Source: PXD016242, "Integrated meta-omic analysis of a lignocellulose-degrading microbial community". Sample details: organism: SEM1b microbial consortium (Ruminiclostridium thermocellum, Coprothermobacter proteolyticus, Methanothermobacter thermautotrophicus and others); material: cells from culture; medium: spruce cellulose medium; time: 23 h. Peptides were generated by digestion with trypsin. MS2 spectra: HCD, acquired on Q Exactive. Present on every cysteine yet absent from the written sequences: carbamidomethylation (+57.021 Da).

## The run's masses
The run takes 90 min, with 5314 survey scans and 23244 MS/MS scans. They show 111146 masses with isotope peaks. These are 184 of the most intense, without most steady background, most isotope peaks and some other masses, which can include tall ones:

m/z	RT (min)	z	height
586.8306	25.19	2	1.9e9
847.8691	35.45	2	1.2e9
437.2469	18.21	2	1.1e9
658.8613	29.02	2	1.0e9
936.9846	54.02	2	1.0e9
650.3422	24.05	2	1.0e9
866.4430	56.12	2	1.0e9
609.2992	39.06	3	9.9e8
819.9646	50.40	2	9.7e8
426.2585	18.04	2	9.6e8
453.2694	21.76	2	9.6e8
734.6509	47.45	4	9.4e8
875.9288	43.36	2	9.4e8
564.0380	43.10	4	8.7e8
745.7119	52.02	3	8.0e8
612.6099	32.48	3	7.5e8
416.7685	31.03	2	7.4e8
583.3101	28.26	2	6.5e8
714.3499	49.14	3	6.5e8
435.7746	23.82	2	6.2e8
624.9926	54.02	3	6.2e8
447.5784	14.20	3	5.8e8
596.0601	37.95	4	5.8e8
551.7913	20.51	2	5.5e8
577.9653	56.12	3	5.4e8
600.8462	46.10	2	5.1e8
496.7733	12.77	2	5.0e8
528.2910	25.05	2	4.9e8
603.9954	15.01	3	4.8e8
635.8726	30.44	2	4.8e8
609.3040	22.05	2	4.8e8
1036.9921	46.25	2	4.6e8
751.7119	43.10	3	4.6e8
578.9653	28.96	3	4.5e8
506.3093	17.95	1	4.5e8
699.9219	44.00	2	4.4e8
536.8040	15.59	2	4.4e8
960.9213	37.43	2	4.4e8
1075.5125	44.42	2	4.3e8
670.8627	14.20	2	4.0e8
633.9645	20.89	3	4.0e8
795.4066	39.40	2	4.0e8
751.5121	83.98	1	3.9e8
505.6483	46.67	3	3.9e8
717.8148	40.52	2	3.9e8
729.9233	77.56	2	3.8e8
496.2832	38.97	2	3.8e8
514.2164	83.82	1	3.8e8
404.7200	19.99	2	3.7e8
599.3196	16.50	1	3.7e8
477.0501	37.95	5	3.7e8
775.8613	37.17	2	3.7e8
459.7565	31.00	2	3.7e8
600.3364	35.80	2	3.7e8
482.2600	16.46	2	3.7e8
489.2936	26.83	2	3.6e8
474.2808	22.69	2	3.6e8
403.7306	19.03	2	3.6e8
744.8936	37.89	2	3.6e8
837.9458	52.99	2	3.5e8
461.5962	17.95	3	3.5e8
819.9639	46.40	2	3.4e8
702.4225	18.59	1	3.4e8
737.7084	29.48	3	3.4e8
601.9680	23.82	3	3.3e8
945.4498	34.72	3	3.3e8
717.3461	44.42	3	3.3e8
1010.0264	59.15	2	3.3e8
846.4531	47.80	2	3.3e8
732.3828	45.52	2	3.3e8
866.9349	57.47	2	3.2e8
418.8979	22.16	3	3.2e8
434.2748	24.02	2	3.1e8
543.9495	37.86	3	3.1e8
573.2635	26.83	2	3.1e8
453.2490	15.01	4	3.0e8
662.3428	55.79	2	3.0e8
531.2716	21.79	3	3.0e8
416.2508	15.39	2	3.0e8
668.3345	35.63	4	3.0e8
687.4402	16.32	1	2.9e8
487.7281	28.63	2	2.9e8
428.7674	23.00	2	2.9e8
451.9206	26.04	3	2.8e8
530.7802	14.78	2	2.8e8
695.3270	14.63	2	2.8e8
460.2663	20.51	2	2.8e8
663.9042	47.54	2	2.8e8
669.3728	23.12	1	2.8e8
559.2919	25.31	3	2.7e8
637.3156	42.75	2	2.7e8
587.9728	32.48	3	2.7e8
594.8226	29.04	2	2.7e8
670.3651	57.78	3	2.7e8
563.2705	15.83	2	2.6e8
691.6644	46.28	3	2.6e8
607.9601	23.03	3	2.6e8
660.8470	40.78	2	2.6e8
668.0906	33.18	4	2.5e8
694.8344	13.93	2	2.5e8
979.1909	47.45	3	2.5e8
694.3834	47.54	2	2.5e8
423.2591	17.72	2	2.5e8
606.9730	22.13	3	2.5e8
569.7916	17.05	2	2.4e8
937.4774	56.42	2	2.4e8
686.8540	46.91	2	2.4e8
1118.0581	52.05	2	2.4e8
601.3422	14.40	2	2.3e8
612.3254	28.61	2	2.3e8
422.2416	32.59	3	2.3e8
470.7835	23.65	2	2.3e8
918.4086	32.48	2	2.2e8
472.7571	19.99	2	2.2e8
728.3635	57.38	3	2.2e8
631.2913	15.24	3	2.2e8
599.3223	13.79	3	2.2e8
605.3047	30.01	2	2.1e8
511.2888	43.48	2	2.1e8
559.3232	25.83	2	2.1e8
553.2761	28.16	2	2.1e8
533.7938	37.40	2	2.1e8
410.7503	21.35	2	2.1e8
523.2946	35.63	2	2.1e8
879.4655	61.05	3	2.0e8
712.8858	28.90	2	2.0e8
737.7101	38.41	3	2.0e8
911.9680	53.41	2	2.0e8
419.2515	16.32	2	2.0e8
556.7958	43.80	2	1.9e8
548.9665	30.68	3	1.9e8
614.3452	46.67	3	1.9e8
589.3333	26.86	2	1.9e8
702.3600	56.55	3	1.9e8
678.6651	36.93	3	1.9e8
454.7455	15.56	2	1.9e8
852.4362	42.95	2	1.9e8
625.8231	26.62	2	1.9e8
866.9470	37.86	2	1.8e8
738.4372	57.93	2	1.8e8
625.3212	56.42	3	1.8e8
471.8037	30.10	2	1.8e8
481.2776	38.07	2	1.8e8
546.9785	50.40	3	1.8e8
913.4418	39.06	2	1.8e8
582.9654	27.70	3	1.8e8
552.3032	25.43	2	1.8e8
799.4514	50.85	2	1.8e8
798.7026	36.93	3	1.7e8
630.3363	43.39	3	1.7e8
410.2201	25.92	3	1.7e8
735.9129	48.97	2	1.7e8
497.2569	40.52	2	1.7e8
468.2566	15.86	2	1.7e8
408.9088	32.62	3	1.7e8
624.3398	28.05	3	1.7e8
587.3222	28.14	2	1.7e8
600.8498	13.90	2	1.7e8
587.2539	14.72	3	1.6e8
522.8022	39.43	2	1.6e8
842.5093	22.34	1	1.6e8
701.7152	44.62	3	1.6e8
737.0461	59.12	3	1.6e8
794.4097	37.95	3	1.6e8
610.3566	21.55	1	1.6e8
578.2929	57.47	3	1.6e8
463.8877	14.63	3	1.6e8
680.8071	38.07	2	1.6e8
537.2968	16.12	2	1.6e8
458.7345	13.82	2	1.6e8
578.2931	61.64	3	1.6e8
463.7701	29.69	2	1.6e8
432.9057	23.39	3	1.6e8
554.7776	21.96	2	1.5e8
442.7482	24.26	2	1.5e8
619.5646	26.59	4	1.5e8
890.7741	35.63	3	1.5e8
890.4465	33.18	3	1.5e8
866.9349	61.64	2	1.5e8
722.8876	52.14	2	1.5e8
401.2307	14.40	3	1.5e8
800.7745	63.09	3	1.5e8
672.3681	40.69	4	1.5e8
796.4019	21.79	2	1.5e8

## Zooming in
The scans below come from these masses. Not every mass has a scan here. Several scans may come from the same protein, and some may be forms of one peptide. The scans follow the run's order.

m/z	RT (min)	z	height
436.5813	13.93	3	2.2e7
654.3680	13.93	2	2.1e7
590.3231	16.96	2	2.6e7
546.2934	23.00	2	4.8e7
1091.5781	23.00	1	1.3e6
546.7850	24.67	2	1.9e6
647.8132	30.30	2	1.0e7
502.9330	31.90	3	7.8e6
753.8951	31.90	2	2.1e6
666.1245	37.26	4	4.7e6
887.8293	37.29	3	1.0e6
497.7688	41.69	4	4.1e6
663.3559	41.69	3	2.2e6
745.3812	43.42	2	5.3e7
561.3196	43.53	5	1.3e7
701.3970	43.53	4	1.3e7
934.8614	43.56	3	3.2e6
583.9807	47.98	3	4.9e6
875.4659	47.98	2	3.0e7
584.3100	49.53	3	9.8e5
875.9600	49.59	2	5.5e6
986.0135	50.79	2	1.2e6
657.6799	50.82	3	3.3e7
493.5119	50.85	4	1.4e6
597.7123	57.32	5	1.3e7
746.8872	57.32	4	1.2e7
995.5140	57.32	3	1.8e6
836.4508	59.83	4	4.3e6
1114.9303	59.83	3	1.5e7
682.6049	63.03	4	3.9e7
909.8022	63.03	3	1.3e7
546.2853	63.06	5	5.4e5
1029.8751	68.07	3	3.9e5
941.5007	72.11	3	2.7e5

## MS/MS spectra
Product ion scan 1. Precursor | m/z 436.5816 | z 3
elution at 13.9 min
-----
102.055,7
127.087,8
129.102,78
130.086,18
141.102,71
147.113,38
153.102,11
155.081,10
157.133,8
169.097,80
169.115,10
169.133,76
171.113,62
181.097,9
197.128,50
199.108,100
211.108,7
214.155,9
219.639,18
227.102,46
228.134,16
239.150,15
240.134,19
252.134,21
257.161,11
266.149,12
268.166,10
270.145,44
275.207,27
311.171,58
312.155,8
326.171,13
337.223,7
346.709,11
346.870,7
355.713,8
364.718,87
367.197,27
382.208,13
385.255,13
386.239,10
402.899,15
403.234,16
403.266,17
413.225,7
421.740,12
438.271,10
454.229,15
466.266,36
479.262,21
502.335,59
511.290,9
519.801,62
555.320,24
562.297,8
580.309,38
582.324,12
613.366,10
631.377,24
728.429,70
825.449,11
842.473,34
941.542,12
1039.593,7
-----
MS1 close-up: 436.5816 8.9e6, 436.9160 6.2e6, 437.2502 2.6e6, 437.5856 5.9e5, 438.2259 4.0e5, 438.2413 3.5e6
Putative peptide: TPAPVNPEVQKK (confidence 95%)
Fragment annotation: 147.113 y1 | 275.207 y2 | 403.266 y3 | 502.335 y4 | 631.377 y5 | 728.429 y6 | 364.718 y6++ | 842.473 y7 | 421.740 y7++ | 941.542 y8 | 519.801 y9++ | 346.870 y9+++ | 555.320 y10++ | 402.899 y11+++ | 199.108 b2 | 270.145 b3 | 367.197 b4 | 466.266 b5 | 580.309 b6 | 129.102 y1-H2O | 130.086 y1-NH3 | 385.255 y3-H2O | 386.239 y3-NH3 | 613.366 y5-H2O | 355.713 y6-H2O++ | 825.449 y7-NH3 | 413.225 y7-NH3++ | 511.290 y9-NH3++ | 181.097 b2-H2O | 252.134 b3-H2O | 562.297 b6-H2O | 171.113 a2 | 438.271 a5 | 141.102 internal-PA-CO | 169.097 internal-PA | 169.133 internal-PV-CO | 197.128 internal-PV | 227.102 internal-PE | 228.134 internal-VQ | 257.161 internal-QK | 266.149 internal-PAP | 268.166 internal-APV | 311.171 internal-PVN | 326.171 internal-PEV | 382.208 internal-APVN | 454.229 internal-PEVQ | 479.262 internal-PAPVN | 582.324 internal-PEVQK | 102.055 immonium E | 403.234 y11+++ isotope

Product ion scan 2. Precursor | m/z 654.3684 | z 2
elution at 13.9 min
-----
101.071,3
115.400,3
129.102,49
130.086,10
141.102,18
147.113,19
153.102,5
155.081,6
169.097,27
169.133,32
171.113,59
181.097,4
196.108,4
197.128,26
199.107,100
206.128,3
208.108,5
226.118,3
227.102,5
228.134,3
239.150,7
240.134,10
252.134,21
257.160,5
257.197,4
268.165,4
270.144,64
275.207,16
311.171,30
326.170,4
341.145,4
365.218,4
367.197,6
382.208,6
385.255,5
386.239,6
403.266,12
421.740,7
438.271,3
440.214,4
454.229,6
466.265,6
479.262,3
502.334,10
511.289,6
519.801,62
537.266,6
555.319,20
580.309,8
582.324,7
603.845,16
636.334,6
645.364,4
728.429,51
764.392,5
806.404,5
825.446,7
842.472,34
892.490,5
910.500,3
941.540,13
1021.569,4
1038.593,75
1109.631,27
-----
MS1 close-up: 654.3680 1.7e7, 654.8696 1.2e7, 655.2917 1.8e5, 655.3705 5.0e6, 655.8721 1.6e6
The same neutral mass as scan 1, at another charge and at about the same time. Recurring here: that scan's y3, y4, y6, y7, y7++, y8, y9++ and y10++.
Putative peptide: TPAPVNPEVQKK (confidence 99%)
Fragment annotation: 147.113 y1 | 275.207 y2 | 403.266 y3 | 502.334 y4 | 728.429 y6 | 842.472 y7 | 421.740 y7++ | 941.540 y8 | 1038.593 y9 | 519.801 y9++ | 1109.631 y10 | 555.319 y10++ | 603.845 y11++ | 199.107 b2 | 270.144 b3 | 367.197 b4 | 466.265 b5 | 580.309 b6 | 806.404 b8 | 129.102 y1-H2O | 130.086 y1-NH3 | 257.197 y2-H2O | 385.255 y3-H2O | 386.239 y3-NH3 | 825.446 y7-NH3 | 1021.569 y9-NH3 | 511.289 y9-NH3++ | 181.097 b2-H2O | 252.134 b3-H2O | 171.113 a2 | 438.271 a5 | 645.364 parent-H2O++ | 141.102 internal-PA-CO | 169.097 internal-PA | 169.133 internal-PV-CO | 197.128 internal-PV | 227.102 internal-PE | 228.134 internal-VQ | 257.160 internal-QK | 268.165 internal-APV | 311.171 internal-PVN | 326.170 internal-PEV | 341.145 internal-NPE | 365.218 internal-PAPV | 382.208 internal-APVN | 440.214 internal-VNPE | 454.229 internal-PEVQ | 479.262 internal-PAPVN | 537.266 internal-PVNPE | 582.324 internal-PEVQK | 636.334 internal-PVNPEV | 101.071 immonium Q

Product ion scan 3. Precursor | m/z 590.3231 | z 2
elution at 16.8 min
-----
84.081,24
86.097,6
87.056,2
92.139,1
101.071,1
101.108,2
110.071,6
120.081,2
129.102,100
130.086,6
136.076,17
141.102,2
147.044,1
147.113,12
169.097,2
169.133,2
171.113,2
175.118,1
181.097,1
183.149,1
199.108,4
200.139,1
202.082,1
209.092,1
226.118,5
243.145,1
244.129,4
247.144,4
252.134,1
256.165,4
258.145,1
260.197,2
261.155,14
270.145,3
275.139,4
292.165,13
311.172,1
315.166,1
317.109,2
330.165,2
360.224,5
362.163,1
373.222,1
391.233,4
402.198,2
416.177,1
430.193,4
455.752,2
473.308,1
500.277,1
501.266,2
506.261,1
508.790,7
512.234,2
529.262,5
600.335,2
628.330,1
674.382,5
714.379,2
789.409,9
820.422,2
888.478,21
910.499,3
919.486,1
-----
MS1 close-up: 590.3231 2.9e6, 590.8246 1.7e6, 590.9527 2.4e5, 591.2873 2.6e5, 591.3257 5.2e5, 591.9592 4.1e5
Relative to scan 2, this peptide measures about 128.09 Da lighter. Shared peaks include scan 2's b2, b3 and y1. Shifted by that mass, divided by the ion's charge: scan 2's y6 to 600.335 (y5 here), y7 to 714.379 (y6 here), y9 to 910.499 (y8 here), y9++ to 455.752 (y8++ here).
Putative peptide: TPAPVNPEVQK (confidence 90%)
Fragment annotation: 147.113 y1 | 600.335 y5 | 714.379 y6 | 910.499 y8 | 455.752 y8++ | 199.108 b2 | 270.145 b3 | 129.102 y1-H2O | 130.086 y1-NH3 | 258.145 y2-NH3 | 181.097 b2-H2O | 252.134 b3-H2O | 171.113 a2 | 84.081 immonium K-NH3 | 87.056 immonium N | 101.071 immonium Q | 101.108 immonium K

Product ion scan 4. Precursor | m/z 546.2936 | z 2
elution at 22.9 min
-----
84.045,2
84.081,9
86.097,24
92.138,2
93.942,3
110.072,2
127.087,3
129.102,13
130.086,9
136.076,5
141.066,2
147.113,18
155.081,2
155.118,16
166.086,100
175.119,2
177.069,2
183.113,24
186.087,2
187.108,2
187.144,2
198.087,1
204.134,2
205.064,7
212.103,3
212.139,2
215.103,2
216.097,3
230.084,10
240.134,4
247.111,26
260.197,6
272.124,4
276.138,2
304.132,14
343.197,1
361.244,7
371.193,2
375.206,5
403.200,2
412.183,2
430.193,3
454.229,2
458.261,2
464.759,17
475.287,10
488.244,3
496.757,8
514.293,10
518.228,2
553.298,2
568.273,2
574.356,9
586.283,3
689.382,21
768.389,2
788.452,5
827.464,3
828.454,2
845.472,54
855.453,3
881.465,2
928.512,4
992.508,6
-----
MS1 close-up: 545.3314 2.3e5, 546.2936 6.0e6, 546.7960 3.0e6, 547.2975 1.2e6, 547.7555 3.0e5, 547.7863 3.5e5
Putative peptide: VM[Oxidation]GVDVNTLK (confidence 99%)
Fragment annotation: 147.113 y1 | 260.197 y2 | 361.244 y3 | 475.287 y4 | 574.356 y5 | 689.382 y6 | 788.452 y7 | 845.472 y8 | 992.508 y9 | 496.757 y9++ | 247.111 b2 | 304.132 b3 | 403.200 b4 | 518.228 b5 | 129.102 y1-H2O | 130.086 y1-NH3 | 458.261 y4-NH3 | 827.464 y8-H2O | 928.512 y9-CH4SO | 464.759 y9-CH4SO++ | 488.244 y9-NH3++ | 183.113 b2-CH4SO | 240.134 b3-CH4SO | 454.229 b5-CH4SO | 553.298 b6-CH4SO | 768.389 b8-CH4SO | 276.138 a3 | 375.206 a4 | 514.293 parent-CH4SO++ | 177.069 internal-M[Oxidation]G-CO | 187.108 internal-VD-CO | 198.087 internal-NT-H2O | 205.064 internal-M[Oxidation]G | 215.103 internal-VD | 216.097 internal-NT | 272.124 internal-GVD | 371.193 internal-GVDV | 430.193 internal-DVNT | 84.081 immonium K-NH3 | 86.097 immonium L/I

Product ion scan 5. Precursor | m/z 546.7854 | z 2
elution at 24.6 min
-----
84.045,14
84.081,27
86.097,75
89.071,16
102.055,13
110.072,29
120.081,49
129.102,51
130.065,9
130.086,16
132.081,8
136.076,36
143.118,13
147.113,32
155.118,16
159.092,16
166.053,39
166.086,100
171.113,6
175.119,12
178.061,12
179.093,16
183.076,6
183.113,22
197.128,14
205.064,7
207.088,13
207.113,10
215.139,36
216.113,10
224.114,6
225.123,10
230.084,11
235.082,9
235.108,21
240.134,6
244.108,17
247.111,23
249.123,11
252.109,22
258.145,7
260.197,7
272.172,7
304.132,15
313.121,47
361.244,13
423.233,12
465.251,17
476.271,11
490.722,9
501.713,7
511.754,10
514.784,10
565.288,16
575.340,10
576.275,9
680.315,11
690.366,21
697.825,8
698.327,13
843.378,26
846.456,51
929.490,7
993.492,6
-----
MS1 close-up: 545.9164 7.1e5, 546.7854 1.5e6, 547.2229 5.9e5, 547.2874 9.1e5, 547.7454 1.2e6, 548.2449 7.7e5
Against scan 4, the neutral mass is about 0.98 Da heavier. The peaks in common include scan 4's b2, b3, y1, y2 and y3. Moved by the same mass: scan 4's y4 to 476.271, y5 to 575.340, y6 to 690.366, y8 to 846.456, y9 to 993.492.
Putative peptide: VM[Oxidation]GVDVN[Deamidated]TLK (confidence 99%)
Fragment annotation: 147.113 y1 | 260.197 y2 | 361.244 y3 | 476.271 y4 | 575.340 y5 | 690.366 y6 | 846.456 y8 | 993.492 y9 | 247.111 b2 | 304.132 b3 | 129.102 y1-H2O | 130.086 y1-NH3 | 929.490 y9-CH4SO | 183.113 b2-CH4SO | 240.134 b3-CH4SO | 514.784 parent-CH4SO++ | 84.081 immonium K-NH3 | 86.097 immonium L/I

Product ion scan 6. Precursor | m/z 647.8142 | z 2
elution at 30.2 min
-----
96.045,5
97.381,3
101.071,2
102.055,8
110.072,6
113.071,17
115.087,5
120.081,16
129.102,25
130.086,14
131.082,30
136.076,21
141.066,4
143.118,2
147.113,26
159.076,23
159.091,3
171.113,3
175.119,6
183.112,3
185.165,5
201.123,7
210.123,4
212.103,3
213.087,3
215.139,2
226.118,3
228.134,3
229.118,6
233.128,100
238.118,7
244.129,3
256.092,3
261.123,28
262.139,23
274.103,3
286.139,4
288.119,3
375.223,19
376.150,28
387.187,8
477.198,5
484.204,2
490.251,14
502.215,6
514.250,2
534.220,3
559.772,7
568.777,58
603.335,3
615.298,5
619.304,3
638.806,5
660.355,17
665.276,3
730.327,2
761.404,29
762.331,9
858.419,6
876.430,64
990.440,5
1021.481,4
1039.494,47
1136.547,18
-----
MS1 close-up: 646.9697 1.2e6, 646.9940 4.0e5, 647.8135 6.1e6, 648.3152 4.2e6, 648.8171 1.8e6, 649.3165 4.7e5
Putative peptide: GTPYDTGLDLDK (confidence 99%)
Fragment annotation: 147.113 y1 | 262.139 y2 | 375.223 y3 | 490.251 y4 | 603.335 y5 | 660.355 y6 | 761.404 y7 | 876.430 y8 | 1039.494 y9 | 1136.547 y10 | 568.777 y10++ | 619.304 y11++ | 159.076 b2 | 534.220 b5 | 129.102 y1-H2O | 130.086 y1-NH3 | 244.129 y2-H2O | 858.419 y8-H2O | 1021.481 y9-H2O | 559.772 y10-H2O++ | 141.066 b2-H2O | 238.118 b3-H2O | 131.082 a2 | 228.134 a3 | 638.806 parent-H2O++ | 143.118 internal-GL-CO | 171.113 internal-GL | 201.123 internal-LD-CO | 229.118 internal-LD | 233.128 internal-PY-CO | 256.092 internal-DTG-H2O | 261.123 internal-PY | 274.103 internal-DTG | 286.139 internal-GLD | 376.150 internal-PYD | 387.187 internal-DTGL | 477.198 internal-TPYD | 136.076 immonium Y

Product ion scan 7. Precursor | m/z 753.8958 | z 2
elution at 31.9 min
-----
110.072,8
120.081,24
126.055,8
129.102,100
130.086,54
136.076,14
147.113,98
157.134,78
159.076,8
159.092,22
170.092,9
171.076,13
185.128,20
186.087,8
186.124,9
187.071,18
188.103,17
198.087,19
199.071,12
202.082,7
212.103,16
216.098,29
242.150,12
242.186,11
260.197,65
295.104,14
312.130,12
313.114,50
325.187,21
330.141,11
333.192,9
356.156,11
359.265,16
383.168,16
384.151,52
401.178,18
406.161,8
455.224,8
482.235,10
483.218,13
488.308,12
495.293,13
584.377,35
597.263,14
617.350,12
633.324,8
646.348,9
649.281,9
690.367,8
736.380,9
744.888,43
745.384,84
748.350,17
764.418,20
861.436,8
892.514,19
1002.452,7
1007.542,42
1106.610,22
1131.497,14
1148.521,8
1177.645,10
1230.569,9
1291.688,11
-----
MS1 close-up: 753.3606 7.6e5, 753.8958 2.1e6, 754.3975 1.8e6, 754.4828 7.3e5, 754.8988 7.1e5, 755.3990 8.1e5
Putative peptide: QSNAVDKFEEVLK (confidence 99%)
Fragment annotation: 147.113 y1 | 260.197 y2 | 359.265 y3 | 488.308 y4 | 617.350 y5 | 764.418 y6 | 892.514 y7 | 1007.542 y8 | 1106.610 y9 | 1177.645 y10 | 1291.688 y11 | 646.348 y11++ | 216.098 b2 | 330.141 b3 | 401.178 b4 | 1148.521 b10 | 129.102 y1-H2O | 130.086 y1-NH3 | 242.186 y2-H2O | 198.087 b2-H2O | 199.071 b2-NH3 | 312.130 b3-H2O | 313.114 b3-NH3 | 383.168 b4-H2O | 384.151 b4-NH3 | 482.235 b5-H2O | 483.218 b5-NH3 | 597.263 b6-H2O | 1002.452 b9-NH3 | 1131.497 b10-NH3 | 1230.569 b11-NH3 | 188.103 a2 | 744.888 parent-H2O++ | 745.384 parent-NH3++ | 186.087 internal-NA | 202.082 internal-SN | 406.161 internal-FEE | 120.081 immonium F

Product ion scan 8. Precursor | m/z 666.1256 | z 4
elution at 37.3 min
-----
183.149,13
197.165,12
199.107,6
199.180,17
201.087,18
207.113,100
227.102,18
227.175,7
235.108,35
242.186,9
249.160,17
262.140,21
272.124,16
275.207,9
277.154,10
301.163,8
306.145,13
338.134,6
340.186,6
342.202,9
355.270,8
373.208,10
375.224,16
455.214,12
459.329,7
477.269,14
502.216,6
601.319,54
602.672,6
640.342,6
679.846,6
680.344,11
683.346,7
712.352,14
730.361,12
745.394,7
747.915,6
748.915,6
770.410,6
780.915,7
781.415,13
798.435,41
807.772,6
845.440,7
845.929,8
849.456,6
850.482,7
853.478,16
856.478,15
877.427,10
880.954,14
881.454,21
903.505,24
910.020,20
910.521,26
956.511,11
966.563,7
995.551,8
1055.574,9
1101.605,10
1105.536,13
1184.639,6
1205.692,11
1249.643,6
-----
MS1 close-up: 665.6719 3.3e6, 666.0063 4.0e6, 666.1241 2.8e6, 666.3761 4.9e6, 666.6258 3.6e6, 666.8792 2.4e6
Putative peptide: KILKDEEPITVRPADLIEPELDK (confidence 99%)
Fragment annotation: 262.140 y2 | 375.224 y3 | 601.319 y5 | 301.163 y5++ | 730.361 y6 | 747.915 y13++ | 798.435 y14++ | 903.505 y16++ | 602.672 y16+++ | 242.186 b2 | 355.270 b3 | 856.478 b7 | 477.269 b8++ | 853.478 b15++ | 910.020 b16++ | 966.563 b17++ | 712.352 y6-H2O | 340.186 internal-EPI | 342.202 internal-DLI | 455.214 internal-PELD | 502.216 internal-KDEE | 910.521 b16++ isotope

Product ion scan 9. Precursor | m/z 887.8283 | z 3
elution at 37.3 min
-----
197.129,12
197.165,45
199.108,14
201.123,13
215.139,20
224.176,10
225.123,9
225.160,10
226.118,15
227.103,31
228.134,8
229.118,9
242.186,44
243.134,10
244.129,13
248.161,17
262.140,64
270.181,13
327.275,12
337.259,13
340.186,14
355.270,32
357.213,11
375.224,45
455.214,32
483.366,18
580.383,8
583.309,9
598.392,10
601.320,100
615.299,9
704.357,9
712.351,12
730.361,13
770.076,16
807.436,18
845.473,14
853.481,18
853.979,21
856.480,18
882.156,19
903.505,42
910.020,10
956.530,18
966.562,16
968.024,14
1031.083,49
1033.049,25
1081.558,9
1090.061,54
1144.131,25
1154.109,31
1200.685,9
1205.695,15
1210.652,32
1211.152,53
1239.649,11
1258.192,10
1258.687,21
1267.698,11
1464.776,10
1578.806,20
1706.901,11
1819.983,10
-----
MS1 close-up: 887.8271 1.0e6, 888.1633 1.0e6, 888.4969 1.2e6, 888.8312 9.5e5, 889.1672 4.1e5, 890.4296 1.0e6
The same neutral mass as scan 8, in a different charge state and at about the same time. Shared peaks include scan 8's b15++, b16++, b17++, y2, y3, y5, y6 and y16++.
Putative peptide: KILKDEEPITVRPADLIEPELDK (confidence 99%)
Fragment annotation: 262.140 y2 | 375.224 y3 | 601.320 y5 | 730.361 y6 | 956.530 y8 | 1239.649 y11 | 903.505 y16++ | 968.024 y17++ | 1090.061 y19++ | 1154.109 y20++ | 1210.652 y21++ | 807.436 y21+++ | 242.186 b2 | 355.270 b3 | 483.366 b4 | 598.392 b5 | 856.480 b7 | 853.481 b15++ | 910.020 b16++ | 966.562 b17++ | 1031.083 b18++ | 1144.131 b20++ | 1258.192 b22++ | 244.129 y2-H2O | 357.213 y3-H2O | 583.309 y5-H2O | 712.351 y6-H2O | 1258.687 y22-NH3++ | 224.176 b2-H2O | 225.160 b2-NH3 | 337.259 b3-H2O | 580.383 b5-H2O | 327.275 a3 | 882.156 parent-NH3+++ | 197.129 internal-IT-H2O | 199.108 internal-EP-CO | 201.123 internal-TV | 215.139 internal-IT | 225.123 internal-IE-H2O | 227.103 internal-EP | 229.118 internal-DL | 243.134 internal-IE | 340.186 internal-EPI | 455.214 internal-PELD | 853.979 b15++ isotope | 1211.152 y21++ isotope

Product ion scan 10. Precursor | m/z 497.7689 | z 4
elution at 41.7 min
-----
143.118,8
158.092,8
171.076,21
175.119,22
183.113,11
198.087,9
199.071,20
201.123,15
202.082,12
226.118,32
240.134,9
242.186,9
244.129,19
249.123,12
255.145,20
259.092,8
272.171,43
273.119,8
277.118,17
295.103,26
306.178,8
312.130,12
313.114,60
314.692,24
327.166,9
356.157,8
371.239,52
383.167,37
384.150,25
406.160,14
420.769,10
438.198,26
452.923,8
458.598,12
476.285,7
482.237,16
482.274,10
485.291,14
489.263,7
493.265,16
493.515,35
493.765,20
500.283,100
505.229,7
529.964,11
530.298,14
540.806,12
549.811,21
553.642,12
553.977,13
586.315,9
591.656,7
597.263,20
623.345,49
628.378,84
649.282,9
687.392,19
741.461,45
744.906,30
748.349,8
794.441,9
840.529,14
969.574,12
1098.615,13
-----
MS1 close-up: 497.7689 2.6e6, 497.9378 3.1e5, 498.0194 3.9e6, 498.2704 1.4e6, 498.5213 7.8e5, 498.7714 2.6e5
Compared with scan 7, the neutral mass is about 481.27 Da heavier. Moved by the same mass: scan 7's y1 to 628.378 (y5 here), y2 to 741.461 (y6 here), y3 to 840.529 (y7 here), y4 to 969.574 (y8 here), y5 to 1098.615 (y9 here).
Putative peptide: QSNAVDKFEEVLKEVPR (confidence 99%)
Fragment annotation: 175.119 y1 | 272.171 y2 | 371.239 y3 | 500.283 y4 | 628.378 y5 | 314.692 y5++ | 741.461 y6 | 840.529 y7 | 420.769 y7++ | 969.574 y8 | 485.291 y8++ | 1098.615 y9 | 549.811 y9++ | 623.345 y10++ | 687.392 y11++ | 458.598 y11+++ | 744.906 y12++ | 794.441 y13++ | 529.964 y13+++ | 553.642 y14+++ | 591.656 y15+++ | 158.092 y1-NH3 | 255.145 y2-NH3 | 482.274 y4-H2O | 306.178 y5-NH3++ | 476.285 y8-H2O++ | 540.806 y9-H2O++ | 198.087 b2-H2O | 199.071 b2-NH3 | 312.130 b3-H2O | 313.114 b3-NH3 | 383.167 b4-H2O | 384.150 b4-NH3 | 482.237 b5-H2O | 597.263 b6-H2O | 493.265 parent-H2O++++ | 493.515 parent-NH3++++ | 202.082 internal-SN | 242.186 internal-LK | 244.129 internal-DK | 249.123 internal-FE-CO | 259.092 internal-EE | 273.119 internal-SNA | 277.118 internal-FE | 406.160 internal-FEE | 505.229 internal-FEEV | 493.765 parent-NH3++++ isotope | 530.298 y13+++ isotope | 553.977 y14+++ isotope

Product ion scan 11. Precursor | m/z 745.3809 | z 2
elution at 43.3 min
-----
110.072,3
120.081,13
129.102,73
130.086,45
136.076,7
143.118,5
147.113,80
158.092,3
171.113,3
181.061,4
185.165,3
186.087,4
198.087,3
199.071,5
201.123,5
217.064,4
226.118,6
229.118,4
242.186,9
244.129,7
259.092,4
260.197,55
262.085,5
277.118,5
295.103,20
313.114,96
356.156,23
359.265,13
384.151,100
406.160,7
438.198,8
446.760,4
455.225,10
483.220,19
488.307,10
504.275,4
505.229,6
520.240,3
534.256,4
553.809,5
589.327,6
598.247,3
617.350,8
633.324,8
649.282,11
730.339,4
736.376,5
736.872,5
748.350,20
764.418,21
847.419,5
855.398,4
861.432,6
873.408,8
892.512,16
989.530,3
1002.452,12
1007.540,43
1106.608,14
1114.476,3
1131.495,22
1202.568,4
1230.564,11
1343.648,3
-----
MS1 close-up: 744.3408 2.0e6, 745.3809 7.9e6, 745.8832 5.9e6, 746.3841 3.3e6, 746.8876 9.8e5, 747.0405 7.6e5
Relative to scan 7, the neutral mass is about 17.03 Da lighter. The peaks in common include that scan's y2, y3, y4, y5, y6, y7, y8 and y9. Moved by the same mass: that scan's b2 to 199.071, b3 to 313.114, b4 to 384.151, b10 to 1131.495.
Putative peptide: [Gln->pyro-Glu]-QSNAVDKFEEVLK (confidence 99%)
Fragment annotation: 147.113 y1 | 260.197 y2 | 359.265 y3 | 488.307 y4 | 617.350 y5 | 764.418 y6 | 892.512 y7 | 446.760 y7++ | 1007.540 y8 | 504.275 y8++ | 1106.608 y9 | 553.809 y9++ | 589.327 y10++ | 199.071 b2 | 313.114 b3 | 384.151 b4 | 483.220 b5 | 598.247 b6 | 873.408 b8 | 1002.452 b9 | 1131.495 b10 | 1230.564 b11 | 1343.648 b12 | 129.102 y1-H2O | 130.086 y1-NH3 | 242.186 y2-H2O | 989.530 y8-H2O | 181.061 b2-H2O | 295.103 b3-H2O | 855.398 b8-H2O | 1114.476 b10-NH3 | 356.156 a4 | 455.225 a5 | 1202.568 a11 | 736.376 parent-H2O++ | 736.872 parent-NH3++ | 143.118 internal-AV-CO | 158.092 internal-NA-CO | 171.113 internal-AV | 186.087 internal-NA | 201.123 internal-EV-CO | 229.118 internal-EV | 244.129 internal-DK | 259.092 internal-EE | 277.118 internal-FE | 406.160 internal-FEE | 505.229 internal-FEEV | 520.240 internal-DKFE | 534.256 internal-KFEE | 120.081 immonium F

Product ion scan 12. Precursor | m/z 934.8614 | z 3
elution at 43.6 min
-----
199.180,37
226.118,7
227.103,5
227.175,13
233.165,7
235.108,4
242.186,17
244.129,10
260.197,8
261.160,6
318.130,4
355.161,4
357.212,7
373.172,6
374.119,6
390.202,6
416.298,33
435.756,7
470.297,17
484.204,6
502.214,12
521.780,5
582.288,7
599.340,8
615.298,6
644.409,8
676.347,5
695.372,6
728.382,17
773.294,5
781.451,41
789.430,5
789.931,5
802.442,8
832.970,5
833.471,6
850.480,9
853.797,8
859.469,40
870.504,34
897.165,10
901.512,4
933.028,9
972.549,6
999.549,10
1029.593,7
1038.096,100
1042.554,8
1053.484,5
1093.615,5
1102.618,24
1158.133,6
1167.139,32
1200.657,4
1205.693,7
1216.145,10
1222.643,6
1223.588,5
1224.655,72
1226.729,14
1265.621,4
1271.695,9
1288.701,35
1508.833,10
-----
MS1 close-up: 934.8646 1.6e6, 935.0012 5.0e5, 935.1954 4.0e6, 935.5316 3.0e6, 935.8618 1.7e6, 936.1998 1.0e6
Putative peptide: ILKDEEPITVRPADLIEPELDKIR (confidence 99%)
Fragment annotation: 416.298 y3 | 644.409 y5 | 870.504 y7 | 435.756 y7++ | 999.549 y8 | 1508.833 y13 | 832.970 y14++ | 933.028 y16++ | 1038.096 y18++ | 1102.618 y19++ | 1167.139 y20++ | 1224.655 y21++ | 1288.701 y22++ | 859.469 y22+++ | 897.165 y23+++ | 227.175 b2 | 470.297 b4 | 599.340 b5 | 728.382 b6 | 789.430 b14++ | 1029.593 y18-NH3++ | 1093.615 y19-H2O++ | 1158.133 y20-H2O++ | 1216.145 y21-NH3++ | 199.180 a2 | 227.103 internal-EP | 242.186 internal-LK | 244.129 internal-KD | 355.161 internal-KDE-H2O | 357.212 internal-LKD | 373.172 internal-KDE | 374.119 internal-DEE | 502.214 internal-KDEE | 789.931 b14++ isotope | 833.471 y14++ isotope

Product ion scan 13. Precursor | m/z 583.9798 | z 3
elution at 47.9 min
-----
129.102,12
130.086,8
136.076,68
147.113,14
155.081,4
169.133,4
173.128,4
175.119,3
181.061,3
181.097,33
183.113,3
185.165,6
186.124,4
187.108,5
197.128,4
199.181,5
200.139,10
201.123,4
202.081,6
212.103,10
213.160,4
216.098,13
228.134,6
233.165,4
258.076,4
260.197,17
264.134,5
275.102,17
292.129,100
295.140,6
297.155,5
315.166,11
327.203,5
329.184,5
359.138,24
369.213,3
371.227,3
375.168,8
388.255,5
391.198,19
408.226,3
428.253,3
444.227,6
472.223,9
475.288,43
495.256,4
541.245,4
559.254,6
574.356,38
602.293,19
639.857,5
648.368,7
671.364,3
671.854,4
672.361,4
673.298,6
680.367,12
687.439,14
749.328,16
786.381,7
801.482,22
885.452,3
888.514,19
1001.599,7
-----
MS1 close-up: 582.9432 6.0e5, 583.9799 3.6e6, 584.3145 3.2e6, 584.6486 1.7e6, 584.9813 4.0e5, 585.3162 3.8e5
Putative peptide: YQVPGGM[Oxidation]LSNLVSQLK (confidence 99%)
Fragment annotation: 147.113 y1 | 260.197 y2 | 388.255 y3 | 475.288 y4 | 574.356 y5 | 687.439 y6 | 801.482 y7 | 888.514 y8 | 1001.599 y9 | 680.367 y13++ | 292.129 b2 | 391.198 b3 | 602.293 b6 | 749.328 b7 | 129.102 y1-H2O | 130.086 y1-NH3 | 371.227 y3-NH3 | 648.368 y13-CH4SO++ | 671.364 y13-H2O++ | 671.854 y13-NH3++ | 275.102 b2-NH3 | 885.452 b9-CH4SO | 264.134 a2 | 155.081 internal-PG | 169.133 internal-VP-CO | 173.128 internal-LS-CO | 183.113 internal-LS-H2O | 185.165 internal-LV-CO | 187.108 internal-VS | 197.128 internal-VP | 200.139 internal-QV-CO | 201.123 internal-LS | 202.081 internal-SN | 212.103 internal-PGG | 213.160 internal-LV | 216.098 internal-SQ | 228.134 internal-QV | 297.155 internal-LSN-H2O | 315.166 internal-LSN | 327.203 internal-NLV | 329.184 internal-SQL | 359.138 internal-PGGM[Oxidation] | 375.168 internal-GGM[Oxidation]L | 428.253 internal-LSNL | 472.223 internal-PGGM[Oxidation]L | 559.254 internal-PGGM[Oxidation]LS | 136.076 immonium Y | 672.361 y13-NH3++ isotope

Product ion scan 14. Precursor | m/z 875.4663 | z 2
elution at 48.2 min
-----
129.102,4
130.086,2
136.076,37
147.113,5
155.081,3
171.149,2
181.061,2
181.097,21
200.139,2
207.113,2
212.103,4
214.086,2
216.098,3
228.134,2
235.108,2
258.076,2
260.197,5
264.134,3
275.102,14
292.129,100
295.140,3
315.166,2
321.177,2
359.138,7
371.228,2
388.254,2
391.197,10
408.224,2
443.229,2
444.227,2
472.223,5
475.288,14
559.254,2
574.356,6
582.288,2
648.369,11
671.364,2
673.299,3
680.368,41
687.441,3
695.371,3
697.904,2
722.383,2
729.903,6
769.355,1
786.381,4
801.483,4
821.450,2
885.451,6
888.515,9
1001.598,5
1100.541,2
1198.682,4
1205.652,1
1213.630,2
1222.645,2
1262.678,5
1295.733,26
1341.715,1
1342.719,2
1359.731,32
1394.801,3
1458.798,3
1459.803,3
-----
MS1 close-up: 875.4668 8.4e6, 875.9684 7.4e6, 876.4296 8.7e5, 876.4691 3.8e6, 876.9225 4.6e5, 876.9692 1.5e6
The same neutral mass as scan 13, in a different charge state and at about the same time. The peaks in common include scan 13's y3, y4, y5, y6, y7, y8, y9 and y13++.
Putative peptide: YQVPGGM[Oxidation]LSNLVSQLK (confidence 99%)
Fragment annotation: 147.113 y1 | 260.197 y2 | 388.254 y3 | 475.288 y4 | 574.356 y5 | 687.441 y6 | 801.483 y7 | 888.515 y8 | 1001.598 y9 | 1205.652 y11 | 1262.678 y12 | 1359.731 y13 | 680.368 y13++ | 1458.798 y14 | 729.903 y14++ | 292.129 b2 | 391.197 b3 | 129.102 y1-H2O | 130.086 y1-NH3 | 371.228 y3-NH3 | 1198.682 y12-CH4SO | 1295.733 y13-CH4SO | 1341.715 y13-H2O | 648.369 y13-CH4SO++ | 671.364 y13-H2O++ | 1394.801 y14-CH4SO | 697.904 y14-CH4SO++ | 275.102 b2-NH3 | 885.451 b9-CH4SO | 264.134 a2 | 155.081 internal-PG | 200.139 internal-QV-CO | 212.103 internal-PGG | 216.098 internal-SQ | 228.134 internal-QV | 315.166 internal-LSN | 359.138 internal-PGGM[Oxidation] | 472.223 internal-PGGM[Oxidation]L | 559.254 internal-PGGM[Oxidation]LS | 136.076 immonium Y | 1342.719 y13-H2O isotope | 1459.803 y14 isotope

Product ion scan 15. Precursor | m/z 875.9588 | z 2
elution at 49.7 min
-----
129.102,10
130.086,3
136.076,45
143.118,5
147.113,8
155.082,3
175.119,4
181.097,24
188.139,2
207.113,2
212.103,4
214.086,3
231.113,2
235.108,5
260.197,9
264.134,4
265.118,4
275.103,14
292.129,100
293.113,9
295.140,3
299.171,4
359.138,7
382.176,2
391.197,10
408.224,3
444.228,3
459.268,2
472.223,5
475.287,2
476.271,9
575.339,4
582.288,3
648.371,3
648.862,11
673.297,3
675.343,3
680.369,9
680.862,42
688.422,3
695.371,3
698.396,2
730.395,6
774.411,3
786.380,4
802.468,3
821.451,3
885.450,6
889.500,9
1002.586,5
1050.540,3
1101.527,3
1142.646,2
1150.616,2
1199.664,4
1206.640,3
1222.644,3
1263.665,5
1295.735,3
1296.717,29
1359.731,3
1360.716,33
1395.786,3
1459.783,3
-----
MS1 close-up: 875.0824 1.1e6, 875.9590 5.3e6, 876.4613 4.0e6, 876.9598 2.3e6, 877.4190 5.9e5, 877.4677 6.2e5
Relative to scan 14, this peptide measures about 0.98 Da heavier. Recurring here: that scan's b2, b3, y1 and y2. Shifted by that mass: that scan's y4 to 476.271, y5 to 575.339, y6 to 688.422, y7 to 802.468, y8 to 889.500.
Putative peptide: YQVPGGM[Oxidation]LSNLVSQ[Deamidated]LK (confidence 95%)
Fragment annotation: 147.113 y1 | 260.197 y2 | 476.271 y4 | 575.339 y5 | 688.422 y6 | 802.468 y7 | 889.500 y8 | 1002.586 y9 | 1206.640 y11 | 1263.665 y12 | 1360.716 y13 | 680.862 y13++ | 1459.783 y14 | 730.395 y14++ | 292.129 b2 | 391.197 b3 | 129.102 y1-H2O | 130.086 y1-NH3 | 1142.646 y11-CH4SO | 1199.664 y12-CH4SO | 1296.717 y13-CH4SO | 648.862 y13-CH4SO++ | 1395.786 y14-CH4SO | 698.396 y14-CH4SO++ | 275.103 b2-NH3 | 885.450 b9-CH4SO | 264.134 a2 | 155.082 internal-PG | 212.103 internal-PGG | 359.138 internal-PGGM[Oxidation] | 472.223 internal-PGGM[Oxidation]L | 136.076 immonium Y

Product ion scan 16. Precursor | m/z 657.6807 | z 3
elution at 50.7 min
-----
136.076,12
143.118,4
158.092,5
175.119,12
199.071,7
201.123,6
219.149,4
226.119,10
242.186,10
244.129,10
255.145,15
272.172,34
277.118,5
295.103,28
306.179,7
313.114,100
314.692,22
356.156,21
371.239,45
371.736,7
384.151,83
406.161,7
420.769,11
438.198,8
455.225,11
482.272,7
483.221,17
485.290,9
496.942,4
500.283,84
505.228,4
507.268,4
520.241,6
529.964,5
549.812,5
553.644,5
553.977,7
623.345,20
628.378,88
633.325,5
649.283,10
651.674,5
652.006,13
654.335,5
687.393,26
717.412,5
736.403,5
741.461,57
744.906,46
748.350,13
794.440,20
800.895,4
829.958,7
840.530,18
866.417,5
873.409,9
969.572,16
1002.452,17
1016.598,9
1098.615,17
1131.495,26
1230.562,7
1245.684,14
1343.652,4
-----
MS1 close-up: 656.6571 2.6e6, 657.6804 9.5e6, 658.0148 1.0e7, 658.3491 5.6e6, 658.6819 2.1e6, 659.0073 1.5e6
Relative to scan 10, this peptide measures about 17.03 Da lighter. The peaks in common include that scan's y8++, y9, y9++, y10++, y11++, y12++, y13++ and y14+++.
Putative peptide: [Gln->pyro-Glu]-QSNAVDKFEEVLKEVPR (confidence 99%)
Fragment annotation: 175.119 y1 | 272.172 y2 | 371.239 y3 | 500.283 y4 | 628.378 y5 | 314.692 y5++ | 741.461 y6 | 840.530 y7 | 420.769 y7++ | 969.572 y8 | 485.290 y8++ | 1098.615 y9 | 549.812 y9++ | 1245.684 y10 | 623.345 y10++ | 687.393 y11++ | 744.906 y12++ | 794.440 y13++ | 829.958 y14++ | 553.644 y14+++ | 199.071 b2 | 313.114 b3 | 384.151 b4 | 483.221 b5 | 873.409 b8 | 1002.452 b9 | 1131.495 b10 | 1230.562 b11 | 1343.652 b12 | 800.895 b14++ | 158.092 y1-NH3 | 255.145 y2-NH3 | 482.272 y4-H2O | 306.179 y5-NH3++ | 295.103 b3-H2O | 356.156 a4 | 455.225 a5 | 651.674 parent-H2O+++ | 652.006 parent-NH3+++ | 242.186 internal-LK | 244.129 internal-DK | 277.118 internal-FE | 406.161 internal-FEE | 505.228 internal-FEEV | 520.241 internal-DKFE | 553.977 y14+++ isotope

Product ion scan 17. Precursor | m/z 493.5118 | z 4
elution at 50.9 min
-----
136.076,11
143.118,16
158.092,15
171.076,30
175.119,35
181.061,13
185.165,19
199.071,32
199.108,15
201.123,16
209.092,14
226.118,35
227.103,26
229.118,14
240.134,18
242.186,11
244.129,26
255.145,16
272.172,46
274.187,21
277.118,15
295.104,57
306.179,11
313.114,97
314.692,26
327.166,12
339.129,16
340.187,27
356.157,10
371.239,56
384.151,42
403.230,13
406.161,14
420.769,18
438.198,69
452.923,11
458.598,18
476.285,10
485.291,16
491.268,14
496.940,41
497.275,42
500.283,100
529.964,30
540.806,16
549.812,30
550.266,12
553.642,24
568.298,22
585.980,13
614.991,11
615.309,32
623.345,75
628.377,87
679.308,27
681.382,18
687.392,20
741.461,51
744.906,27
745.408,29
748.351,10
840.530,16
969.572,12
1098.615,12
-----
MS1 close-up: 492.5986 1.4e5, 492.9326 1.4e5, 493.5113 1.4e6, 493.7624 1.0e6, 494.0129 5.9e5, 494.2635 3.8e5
Same neutral mass as scan 16, at another charge and at about the same time. The peaks in common include that scan's y8, y8++, y9, y9++, y10++, y11++, y12++ and y14+++.
Putative peptide: [Gln->pyro-Glu]-QSNAVDKFEEVLKEVPR (confidence 99%)
Fragment annotation: 175.119 y1 | 272.172 y2 | 371.239 y3 | 500.283 y4 | 628.377 y5 | 314.692 y5++ | 741.461 y6 | 840.530 y7 | 420.769 y7++ | 969.572 y8 | 485.291 y8++ | 1098.615 y9 | 549.812 y9++ | 623.345 y10++ | 687.392 y11++ | 458.598 y11+++ | 744.906 y12++ | 496.940 y12+++ | 529.964 y13+++ | 553.642 y14+++ | 199.071 b2 | 313.114 b3 | 384.151 b4 | 158.092 y1-NH3 | 255.145 y2-NH3 | 306.179 y5-NH3++ | 476.285 y8-H2O++ | 540.806 y9-H2O++ | 181.061 b2-H2O | 295.104 b3-H2O | 171.076 a2 | 356.157 a4 | 201.123 internal-EV-CO | 229.118 internal-EV | 242.186 internal-LK | 244.129 internal-DK | 277.118 internal-FE | 406.161 internal-FEE | 497.275 y12+++ isotope | 745.408 y12++ isotope

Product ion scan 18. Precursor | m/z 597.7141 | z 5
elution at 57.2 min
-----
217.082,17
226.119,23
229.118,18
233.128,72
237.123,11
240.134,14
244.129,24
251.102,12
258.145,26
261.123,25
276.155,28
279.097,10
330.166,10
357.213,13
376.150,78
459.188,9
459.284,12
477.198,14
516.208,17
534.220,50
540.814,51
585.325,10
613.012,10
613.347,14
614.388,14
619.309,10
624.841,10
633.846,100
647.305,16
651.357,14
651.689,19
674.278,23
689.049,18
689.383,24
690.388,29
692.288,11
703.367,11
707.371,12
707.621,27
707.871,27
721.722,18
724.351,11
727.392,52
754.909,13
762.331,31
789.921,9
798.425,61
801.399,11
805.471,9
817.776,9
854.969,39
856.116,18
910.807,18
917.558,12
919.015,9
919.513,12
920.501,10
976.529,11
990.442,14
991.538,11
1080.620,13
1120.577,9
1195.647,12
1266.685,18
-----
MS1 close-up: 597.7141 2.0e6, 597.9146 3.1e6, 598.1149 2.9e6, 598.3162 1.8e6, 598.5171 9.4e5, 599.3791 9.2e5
Putative peptide: GTPYDTGLDLDKLSEIADYFRPLKEK (confidence 99%)
Fragment annotation: 276.155 y2 | 614.388 y5 | 917.558 y7 | 459.284 y7++ | 1080.620 y8 | 540.814 y8++ | 1195.647 y9 | 1266.685 y10 | 633.846 y10++ | 690.388 y11++ | 754.909 y12++ | 798.425 y13++ | 854.969 y14++ | 919.015 y15++ | 613.012 y15+++ | 976.529 y16++ | 651.357 y16+++ | 689.049 y17+++ | 727.392 y18+++ | 817.776 y21+++ | 856.116 y22+++ | 534.220 b5 | 692.288 b7 | 258.145 y2-H2O | 624.841 y10-H2O++ | 516.208 b5-H2O | 674.278 b7-H2O | 217.082 internal-DT | 229.118 internal-LD | 233.128 internal-PY-CO | 244.129 internal-DK | 251.102 internal-YD-CO | 261.123 internal-PY | 279.097 internal-YD | 330.166 internal-LSE | 357.213 internal-LDK | 376.150 internal-PYD | 477.198 internal-TPYD | 647.305 internal-PYDTGL | 613.347 y15+++ isotope | 651.689 y16+++ isotope | 689.383 y17+++ isotope | 919.513 y15++ isotope

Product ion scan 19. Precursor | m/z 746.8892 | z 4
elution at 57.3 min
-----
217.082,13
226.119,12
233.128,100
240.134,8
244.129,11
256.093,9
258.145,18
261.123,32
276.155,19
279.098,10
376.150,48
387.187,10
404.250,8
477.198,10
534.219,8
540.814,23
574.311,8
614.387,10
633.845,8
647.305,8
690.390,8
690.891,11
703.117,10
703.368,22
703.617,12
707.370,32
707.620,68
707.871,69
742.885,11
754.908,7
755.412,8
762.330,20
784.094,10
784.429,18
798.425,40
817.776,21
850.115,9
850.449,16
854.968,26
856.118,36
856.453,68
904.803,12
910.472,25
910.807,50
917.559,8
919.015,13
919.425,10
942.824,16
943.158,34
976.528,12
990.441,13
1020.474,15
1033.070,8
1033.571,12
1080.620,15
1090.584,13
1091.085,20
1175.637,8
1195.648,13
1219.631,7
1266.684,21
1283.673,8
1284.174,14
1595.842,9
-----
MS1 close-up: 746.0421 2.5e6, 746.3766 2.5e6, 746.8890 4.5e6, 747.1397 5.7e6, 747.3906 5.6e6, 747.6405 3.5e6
Same neutral mass as scan 18, in a different charge state and at about the same time. Shared peaks include that scan's y11++, y12++, y13++, y14++, y15++, y16++, y21+++ and y22+++.
Putative peptide: GTPYDTGLDLDKLSEIADYFRPLKEK (confidence 99%)
Fragment annotation: 276.155 y2 | 404.250 y3 | 614.387 y5 | 917.559 y7 | 1080.620 y8 | 540.814 y8++ | 1195.648 y9 | 1266.684 y10 | 633.845 y10++ | 690.390 y11++ | 754.908 y12++ | 1595.842 y13 | 798.425 y13++ | 854.968 y14++ | 919.015 y15++ | 976.528 y16++ | 1033.070 y17++ | 1090.584 y18++ | 1175.637 y20++ | 784.094 y20+++ | 817.776 y21+++ | 1283.673 y22++ | 856.118 y22+++ | 910.472 y23+++ | 942.824 y24+++ | 707.370 y24++++ | 534.219 b5 | 258.145 y2-H2O | 376.150 internal-PYD | 387.187 internal-DTGL | 477.198 internal-TPYD | 647.305 internal-PYDTGL | 690.891 y11++ isotope | 707.620 y24++++ isotope | 707.871 y24++++ 2nd isotope | 755.412 y12++ isotope | 784.429 y20+++ isotope | 856.453 y22+++ isotope | 910.807 y23+++ isotope | 943.158 y24+++ isotope | 1033.571 y17++ isotope | 1091.085 y18++ isotope | 1284.174 y22++ isotope

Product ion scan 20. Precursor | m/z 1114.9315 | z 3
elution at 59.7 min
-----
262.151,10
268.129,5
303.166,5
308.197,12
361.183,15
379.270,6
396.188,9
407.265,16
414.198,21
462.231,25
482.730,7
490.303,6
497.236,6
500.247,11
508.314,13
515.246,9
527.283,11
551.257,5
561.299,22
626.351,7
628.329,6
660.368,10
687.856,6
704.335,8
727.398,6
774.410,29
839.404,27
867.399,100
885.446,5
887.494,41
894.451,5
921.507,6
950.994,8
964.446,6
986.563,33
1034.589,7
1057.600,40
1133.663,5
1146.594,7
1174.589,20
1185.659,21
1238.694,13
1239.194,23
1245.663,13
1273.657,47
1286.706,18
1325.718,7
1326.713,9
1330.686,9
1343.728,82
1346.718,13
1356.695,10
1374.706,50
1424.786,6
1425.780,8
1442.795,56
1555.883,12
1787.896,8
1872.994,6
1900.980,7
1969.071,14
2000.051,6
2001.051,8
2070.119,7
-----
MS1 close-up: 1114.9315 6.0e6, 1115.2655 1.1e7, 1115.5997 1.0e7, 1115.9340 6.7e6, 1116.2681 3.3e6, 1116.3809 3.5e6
Putative peptide: VREDFGYPPLVTPTSQIVGTQAVLNVVTGER (confidence 99%)
Fragment annotation: 361.183 y3 | 462.231 y4 | 561.299 y5 | 660.368 y6 | 774.410 y7 | 887.494 y8 | 986.563 y9 | 1057.600 y10 | 1185.659 y11 | 1286.706 y12 | 1343.728 y13 | 1442.795 y14 | 1555.883 y15 | 1969.071 y19 | 2070.119 y20 | 1238.694 y24++ | 500.247 b4 | 704.335 b6 | 867.399 b7 | 964.446 b8 | 482.730 b8++ | 1174.589 b10 | 1273.657 b11 | 1374.706 b12 | 687.856 b12++ | 1787.896 b16 | 894.451 b16++ | 1900.980 b17 | 950.994 b17++ | 2000.051 b18 | 1325.718 y13-H2O | 1326.713 y13-NH3 | 1424.786 y14-H2O | 1425.780 y14-NH3 | 628.329 b11-H2O++ | 1356.695 b12-H2O | 885.446 b16-H2O++ | 839.404 a7 | 1146.594 a10 | 1245.663 a11 | 1346.718 a12 | 1872.994 a17 | 308.197 internal-PPL | 407.265 internal-PPLV | 414.198 internal-PTSQ | 508.314 internal-PPLVT | 527.283 internal-PTSQI | 626.351 internal-PTSQIV | 1239.194 y24++ isotope | 2001.051 b18 isotope

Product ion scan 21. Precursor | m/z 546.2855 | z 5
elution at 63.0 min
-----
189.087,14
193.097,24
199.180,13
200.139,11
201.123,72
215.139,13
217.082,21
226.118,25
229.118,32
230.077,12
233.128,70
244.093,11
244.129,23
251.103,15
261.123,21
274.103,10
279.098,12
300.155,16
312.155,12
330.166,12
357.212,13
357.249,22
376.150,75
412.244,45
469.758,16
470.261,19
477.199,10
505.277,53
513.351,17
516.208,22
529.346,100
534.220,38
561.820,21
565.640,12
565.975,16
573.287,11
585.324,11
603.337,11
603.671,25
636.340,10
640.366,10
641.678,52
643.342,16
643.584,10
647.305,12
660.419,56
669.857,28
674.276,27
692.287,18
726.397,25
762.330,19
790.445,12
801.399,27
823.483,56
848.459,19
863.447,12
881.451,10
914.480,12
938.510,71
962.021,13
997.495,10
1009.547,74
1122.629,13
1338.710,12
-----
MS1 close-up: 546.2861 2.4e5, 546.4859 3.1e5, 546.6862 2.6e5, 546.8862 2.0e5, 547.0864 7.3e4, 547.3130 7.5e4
Relative to scan 19, this peptide measures about 257.14 Da lighter. Shared peaks include that scan's b5. Moved by the same mass, divided by the ion's charge: that scan's y5 to 357.249 (y3 here), y7 to 660.419 (y5 here), y8 to 823.483 (y6 here), y8++ to 412.244 (y6++ here), y9 to 938.510 (y7 here).
Putative peptide: GTPYDTGLDLDKLSEIADYFRPLK (confidence 99%)
Fragment annotation: 357.249 y3 | 513.351 y4 | 660.419 y5 | 823.483 y6 | 412.244 y6++ | 938.510 y7 | 469.758 y7++ | 1009.547 y8 | 505.277 y8++ | 1122.629 y9 | 561.820 y9++ | 1338.710 y11 | 669.857 y11++ | 726.397 y12++ | 790.445 y13++ | 565.640 y14+++ | 603.337 y15+++ | 962.021 y16++ | 641.678 y16+++ | 534.220 b5 | 692.287 b7 | 516.208 b5-H2O | 674.276 b7-H2O | 189.087 internal-DT-CO | 201.123 internal-LS | 217.082 internal-DT | 229.118 internal-LD | 233.128 internal-PY-CO | 244.129 internal-DK | 251.103 internal-YD-CO | 261.123 internal-PY | 274.103 internal-DTG | 279.098 internal-YD | 300.155 internal-IAD | 312.155 internal-LSE-H2O | 330.166 internal-LSE | 357.212 internal-LDK | 376.150 internal-PYD | 477.199 internal-TPYD | 647.305 internal-PYDTGL | 470.261 y7++ isotope | 565.975 y14+++ isotope

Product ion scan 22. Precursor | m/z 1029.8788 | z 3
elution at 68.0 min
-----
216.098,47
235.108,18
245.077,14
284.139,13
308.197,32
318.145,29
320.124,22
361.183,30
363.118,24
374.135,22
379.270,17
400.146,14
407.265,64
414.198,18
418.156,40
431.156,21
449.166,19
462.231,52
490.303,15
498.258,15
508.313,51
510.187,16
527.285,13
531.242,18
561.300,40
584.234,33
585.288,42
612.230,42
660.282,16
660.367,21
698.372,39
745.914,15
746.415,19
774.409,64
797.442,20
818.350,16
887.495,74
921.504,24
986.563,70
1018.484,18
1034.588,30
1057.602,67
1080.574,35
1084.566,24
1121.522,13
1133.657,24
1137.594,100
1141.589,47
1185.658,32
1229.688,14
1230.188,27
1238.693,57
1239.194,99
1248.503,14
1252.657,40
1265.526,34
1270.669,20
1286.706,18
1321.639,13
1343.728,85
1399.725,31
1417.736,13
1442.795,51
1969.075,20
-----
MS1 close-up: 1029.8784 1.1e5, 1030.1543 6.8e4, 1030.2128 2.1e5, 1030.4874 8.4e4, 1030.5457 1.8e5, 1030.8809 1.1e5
Compared with scan 20, this peptide measures about 255.16 Da lighter. Recurring here: that scan's y9, y10, y11, y12, y13, y14, y19 and y24++. Moved by the same mass: that scan's b6 to 449.166 (b4 here), b7 to 612.230 (b5 here), b11 to 1018.484 (b9 here).
Putative peptide: EDFGYPPLVTPTSQIVGTQAVLNVVTGER (confidence 99%)
Fragment annotation: 361.183 y3 | 462.231 y4 | 561.300 y5 | 660.367 y6 | 774.409 y7 | 887.495 y8 | 986.563 y9 | 1057.602 y10 | 1185.658 y11 | 1286.706 y12 | 1343.728 y13 | 1442.795 y14 | 1969.075 y19 | 1238.693 y24++ | 245.077 b2 | 449.166 b4 | 612.230 b5 | 1018.484 b9 | 1229.688 y24-H2O++ | 1230.188 y24-NH3++ | 374.135 b3-H2O | 431.156 b4-H2O | 584.234 a5 | 216.098 internal-SQ | 308.197 internal-PPL | 318.145 internal-GYP | 320.124 internal-DFG | 407.265 internal-PPLV | 414.198 internal-PTSQ | 508.313 internal-PPLVT | 527.285 internal-PTSQI | 1239.194 y24++ isotope

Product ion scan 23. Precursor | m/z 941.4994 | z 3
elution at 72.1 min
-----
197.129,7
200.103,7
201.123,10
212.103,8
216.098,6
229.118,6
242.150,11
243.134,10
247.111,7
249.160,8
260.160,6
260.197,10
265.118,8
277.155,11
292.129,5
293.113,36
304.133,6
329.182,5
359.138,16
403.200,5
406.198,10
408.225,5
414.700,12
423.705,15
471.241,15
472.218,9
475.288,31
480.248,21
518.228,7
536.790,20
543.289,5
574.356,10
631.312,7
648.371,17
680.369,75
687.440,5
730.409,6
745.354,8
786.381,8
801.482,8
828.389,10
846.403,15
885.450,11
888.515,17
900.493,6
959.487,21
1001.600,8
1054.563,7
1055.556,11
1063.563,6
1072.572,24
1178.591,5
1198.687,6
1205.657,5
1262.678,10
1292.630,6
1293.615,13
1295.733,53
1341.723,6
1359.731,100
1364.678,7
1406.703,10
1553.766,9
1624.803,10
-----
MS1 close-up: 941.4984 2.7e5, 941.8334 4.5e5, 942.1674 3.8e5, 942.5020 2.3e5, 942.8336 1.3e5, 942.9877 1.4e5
Compared with scan 14, this peptide measures about 1072.56 Da heavier. Shared peaks include scan 14's y6, y7, y8, y9, y11, y12, y13 and y13++. Moved by the same mass: that scan's b2 to 1364.678 (b12 here).
Putative peptide: VM[Oxidation]GVDVNTLKYQVPGGM[Oxidation]LSNLVSQLK (confidence 99%)
Fragment annotation: 260.197 y2 | 475.288 y4 | 574.356 y5 | 687.440 y6 | 801.482 y7 | 888.515 y8 | 1001.600 y9 | 1205.657 y11 | 1262.678 y12 | 1359.731 y13 | 680.369 y13++ | 247.111 b2 | 304.133 b3 | 403.200 b4 | 518.228 b5 | 1364.678 b12 | 1198.687 y12-CH4SO | 1295.733 y13-CH4SO | 1341.723 y13-H2O | 648.371 y13-CH4SO++ | 1055.556 b10-H2O | 197.129 internal-VP | 201.123 internal-LS | 212.103 internal-PGG | 216.098 internal-NT | 242.150 internal-QL | 292.129 internal-YQ | 329.182 internal-NTL | 359.138 internal-PGGM[Oxidation]

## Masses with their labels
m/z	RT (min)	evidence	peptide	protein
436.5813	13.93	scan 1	TPAPVNPEVQKK	Conserved carboxylase region (A3DDA7)
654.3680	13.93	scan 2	TPAPVNPEVQKK	Conserved carboxylase region (A3DDA7)
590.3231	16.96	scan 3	TPAPVNPEVQK	Conserved carboxylase region (A3DDA7)
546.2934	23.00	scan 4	VM[Oxidation]GVDVNTLK	Conserved carboxylase region (A3DDA7)
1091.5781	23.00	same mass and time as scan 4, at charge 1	VM[Oxidation]GVDVNTLK	Conserved carboxylase region (A3DDA7)
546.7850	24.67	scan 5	VM[Oxidation]GVDVN[Deamidated]TLK	Conserved carboxylase region (A3DDA7)
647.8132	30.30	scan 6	GTPYDTGLDLDK	Conserved carboxylase region (A3DDA7)
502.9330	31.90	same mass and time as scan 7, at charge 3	QSNAVDKFEEVLK	Conserved carboxylase region (A3DDA7)
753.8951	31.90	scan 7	QSNAVDKFEEVLK	Conserved carboxylase region (A3DDA7)
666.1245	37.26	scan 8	KILKDEEPITVRPADLIEPELDK	Conserved carboxylase region (A3DDA7)
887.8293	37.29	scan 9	KILKDEEPITVRPADLIEPELDK	Conserved carboxylase region (A3DDA7)
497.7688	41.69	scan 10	QSNAVDKFEEVLKEVPR	Conserved carboxylase region (A3DDA7)
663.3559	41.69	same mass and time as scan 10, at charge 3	QSNAVDKFEEVLKEVPR	Conserved carboxylase region (A3DDA7)
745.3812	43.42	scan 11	[Gln->pyro-Glu]-QSNAVDKFEEVLK	Conserved carboxylase region (A3DDA7)
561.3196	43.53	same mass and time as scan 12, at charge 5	ILKDEEPITVRPADLIEPELDKIR	Conserved carboxylase region (A3DDA7)
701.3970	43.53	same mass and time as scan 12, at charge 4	ILKDEEPITVRPADLIEPELDKIR	Conserved carboxylase region (A3DDA7)
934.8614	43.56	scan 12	ILKDEEPITVRPADLIEPELDKIR	Conserved carboxylase region (A3DDA7)
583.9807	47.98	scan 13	YQVPGGM[Oxidation]LSNLVSQLK	Conserved carboxylase region (A3DDA7)
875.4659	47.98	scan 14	YQVPGGM[Oxidation]LSNLVSQLK	Conserved carboxylase region (A3DDA7)
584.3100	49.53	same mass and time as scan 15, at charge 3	YQVPGGM[Oxidation]LSNLVSQ[Deamidated]LK	Conserved carboxylase region (A3DDA7)
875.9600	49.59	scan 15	YQVPGGM[Oxidation]LSNLVSQ[Deamidated]LK	Conserved carboxylase region (A3DDA7)
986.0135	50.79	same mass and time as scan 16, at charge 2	[Gln->pyro-Glu]-QSNAVDKFEEVLKEVPR	Conserved carboxylase region (A3DDA7)
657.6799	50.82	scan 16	[Gln->pyro-Glu]-QSNAVDKFEEVLKEVPR	Conserved carboxylase region (A3DDA7)
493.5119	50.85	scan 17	[Gln->pyro-Glu]-QSNAVDKFEEVLKEVPR	Conserved carboxylase region (A3DDA7)
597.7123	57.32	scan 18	GTPYDTGLDLDKLSEIADYFRPLKEK	Conserved carboxylase region (A3DDA7)
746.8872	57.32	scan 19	GTPYDTGLDLDKLSEIADYFRPLKEK	Conserved carboxylase region (A3DDA7)
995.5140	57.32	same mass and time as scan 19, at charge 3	GTPYDTGLDLDKLSEIADYFRPLKEK	Conserved carboxylase region (A3DDA7)
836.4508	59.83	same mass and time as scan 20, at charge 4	VREDFGYPPLVTPTSQIVGTQAVLNVVTGER	Conserved carboxylase region (A3DDA7)
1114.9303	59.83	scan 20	VREDFGYPPLVTPTSQIVGTQAVLNVVTGER	Conserved carboxylase region (A3DDA7)
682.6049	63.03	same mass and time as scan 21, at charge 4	GTPYDTGLDLDKLSEIADYFRPLK	Conserved carboxylase region (A3DDA7)
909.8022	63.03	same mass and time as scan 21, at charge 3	GTPYDTGLDLDKLSEIADYFRPLK	Conserved carboxylase region (A3DDA7)
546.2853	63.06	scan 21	GTPYDTGLDLDKLSEIADYFRPLK	Conserved carboxylase region (A3DDA7)
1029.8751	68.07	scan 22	EDFGYPPLVTPTSQIVGTQAVLNVVTGER	Conserved carboxylase region (A3DDA7)
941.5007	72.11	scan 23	VM[Oxidation]GVDVNTLKYQVPGGM[Oxidation]LSNLVSQLK	Conserved carboxylase region (A3DDA7)

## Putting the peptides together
- Scans 1, 2, 3, 4, 5, 6, 7, 8, 9, 10, 11, 12, 13, 14, 15, 16, 17, 18, 19, 20, 21, 22 and 23: 14 peptides of Conserved carboxylase region (Cthe_0701, A3DDA7, Acetivibrio thermocellus). These scans cover residues 251-276, 287-360 and 379-414 of its 465 residues.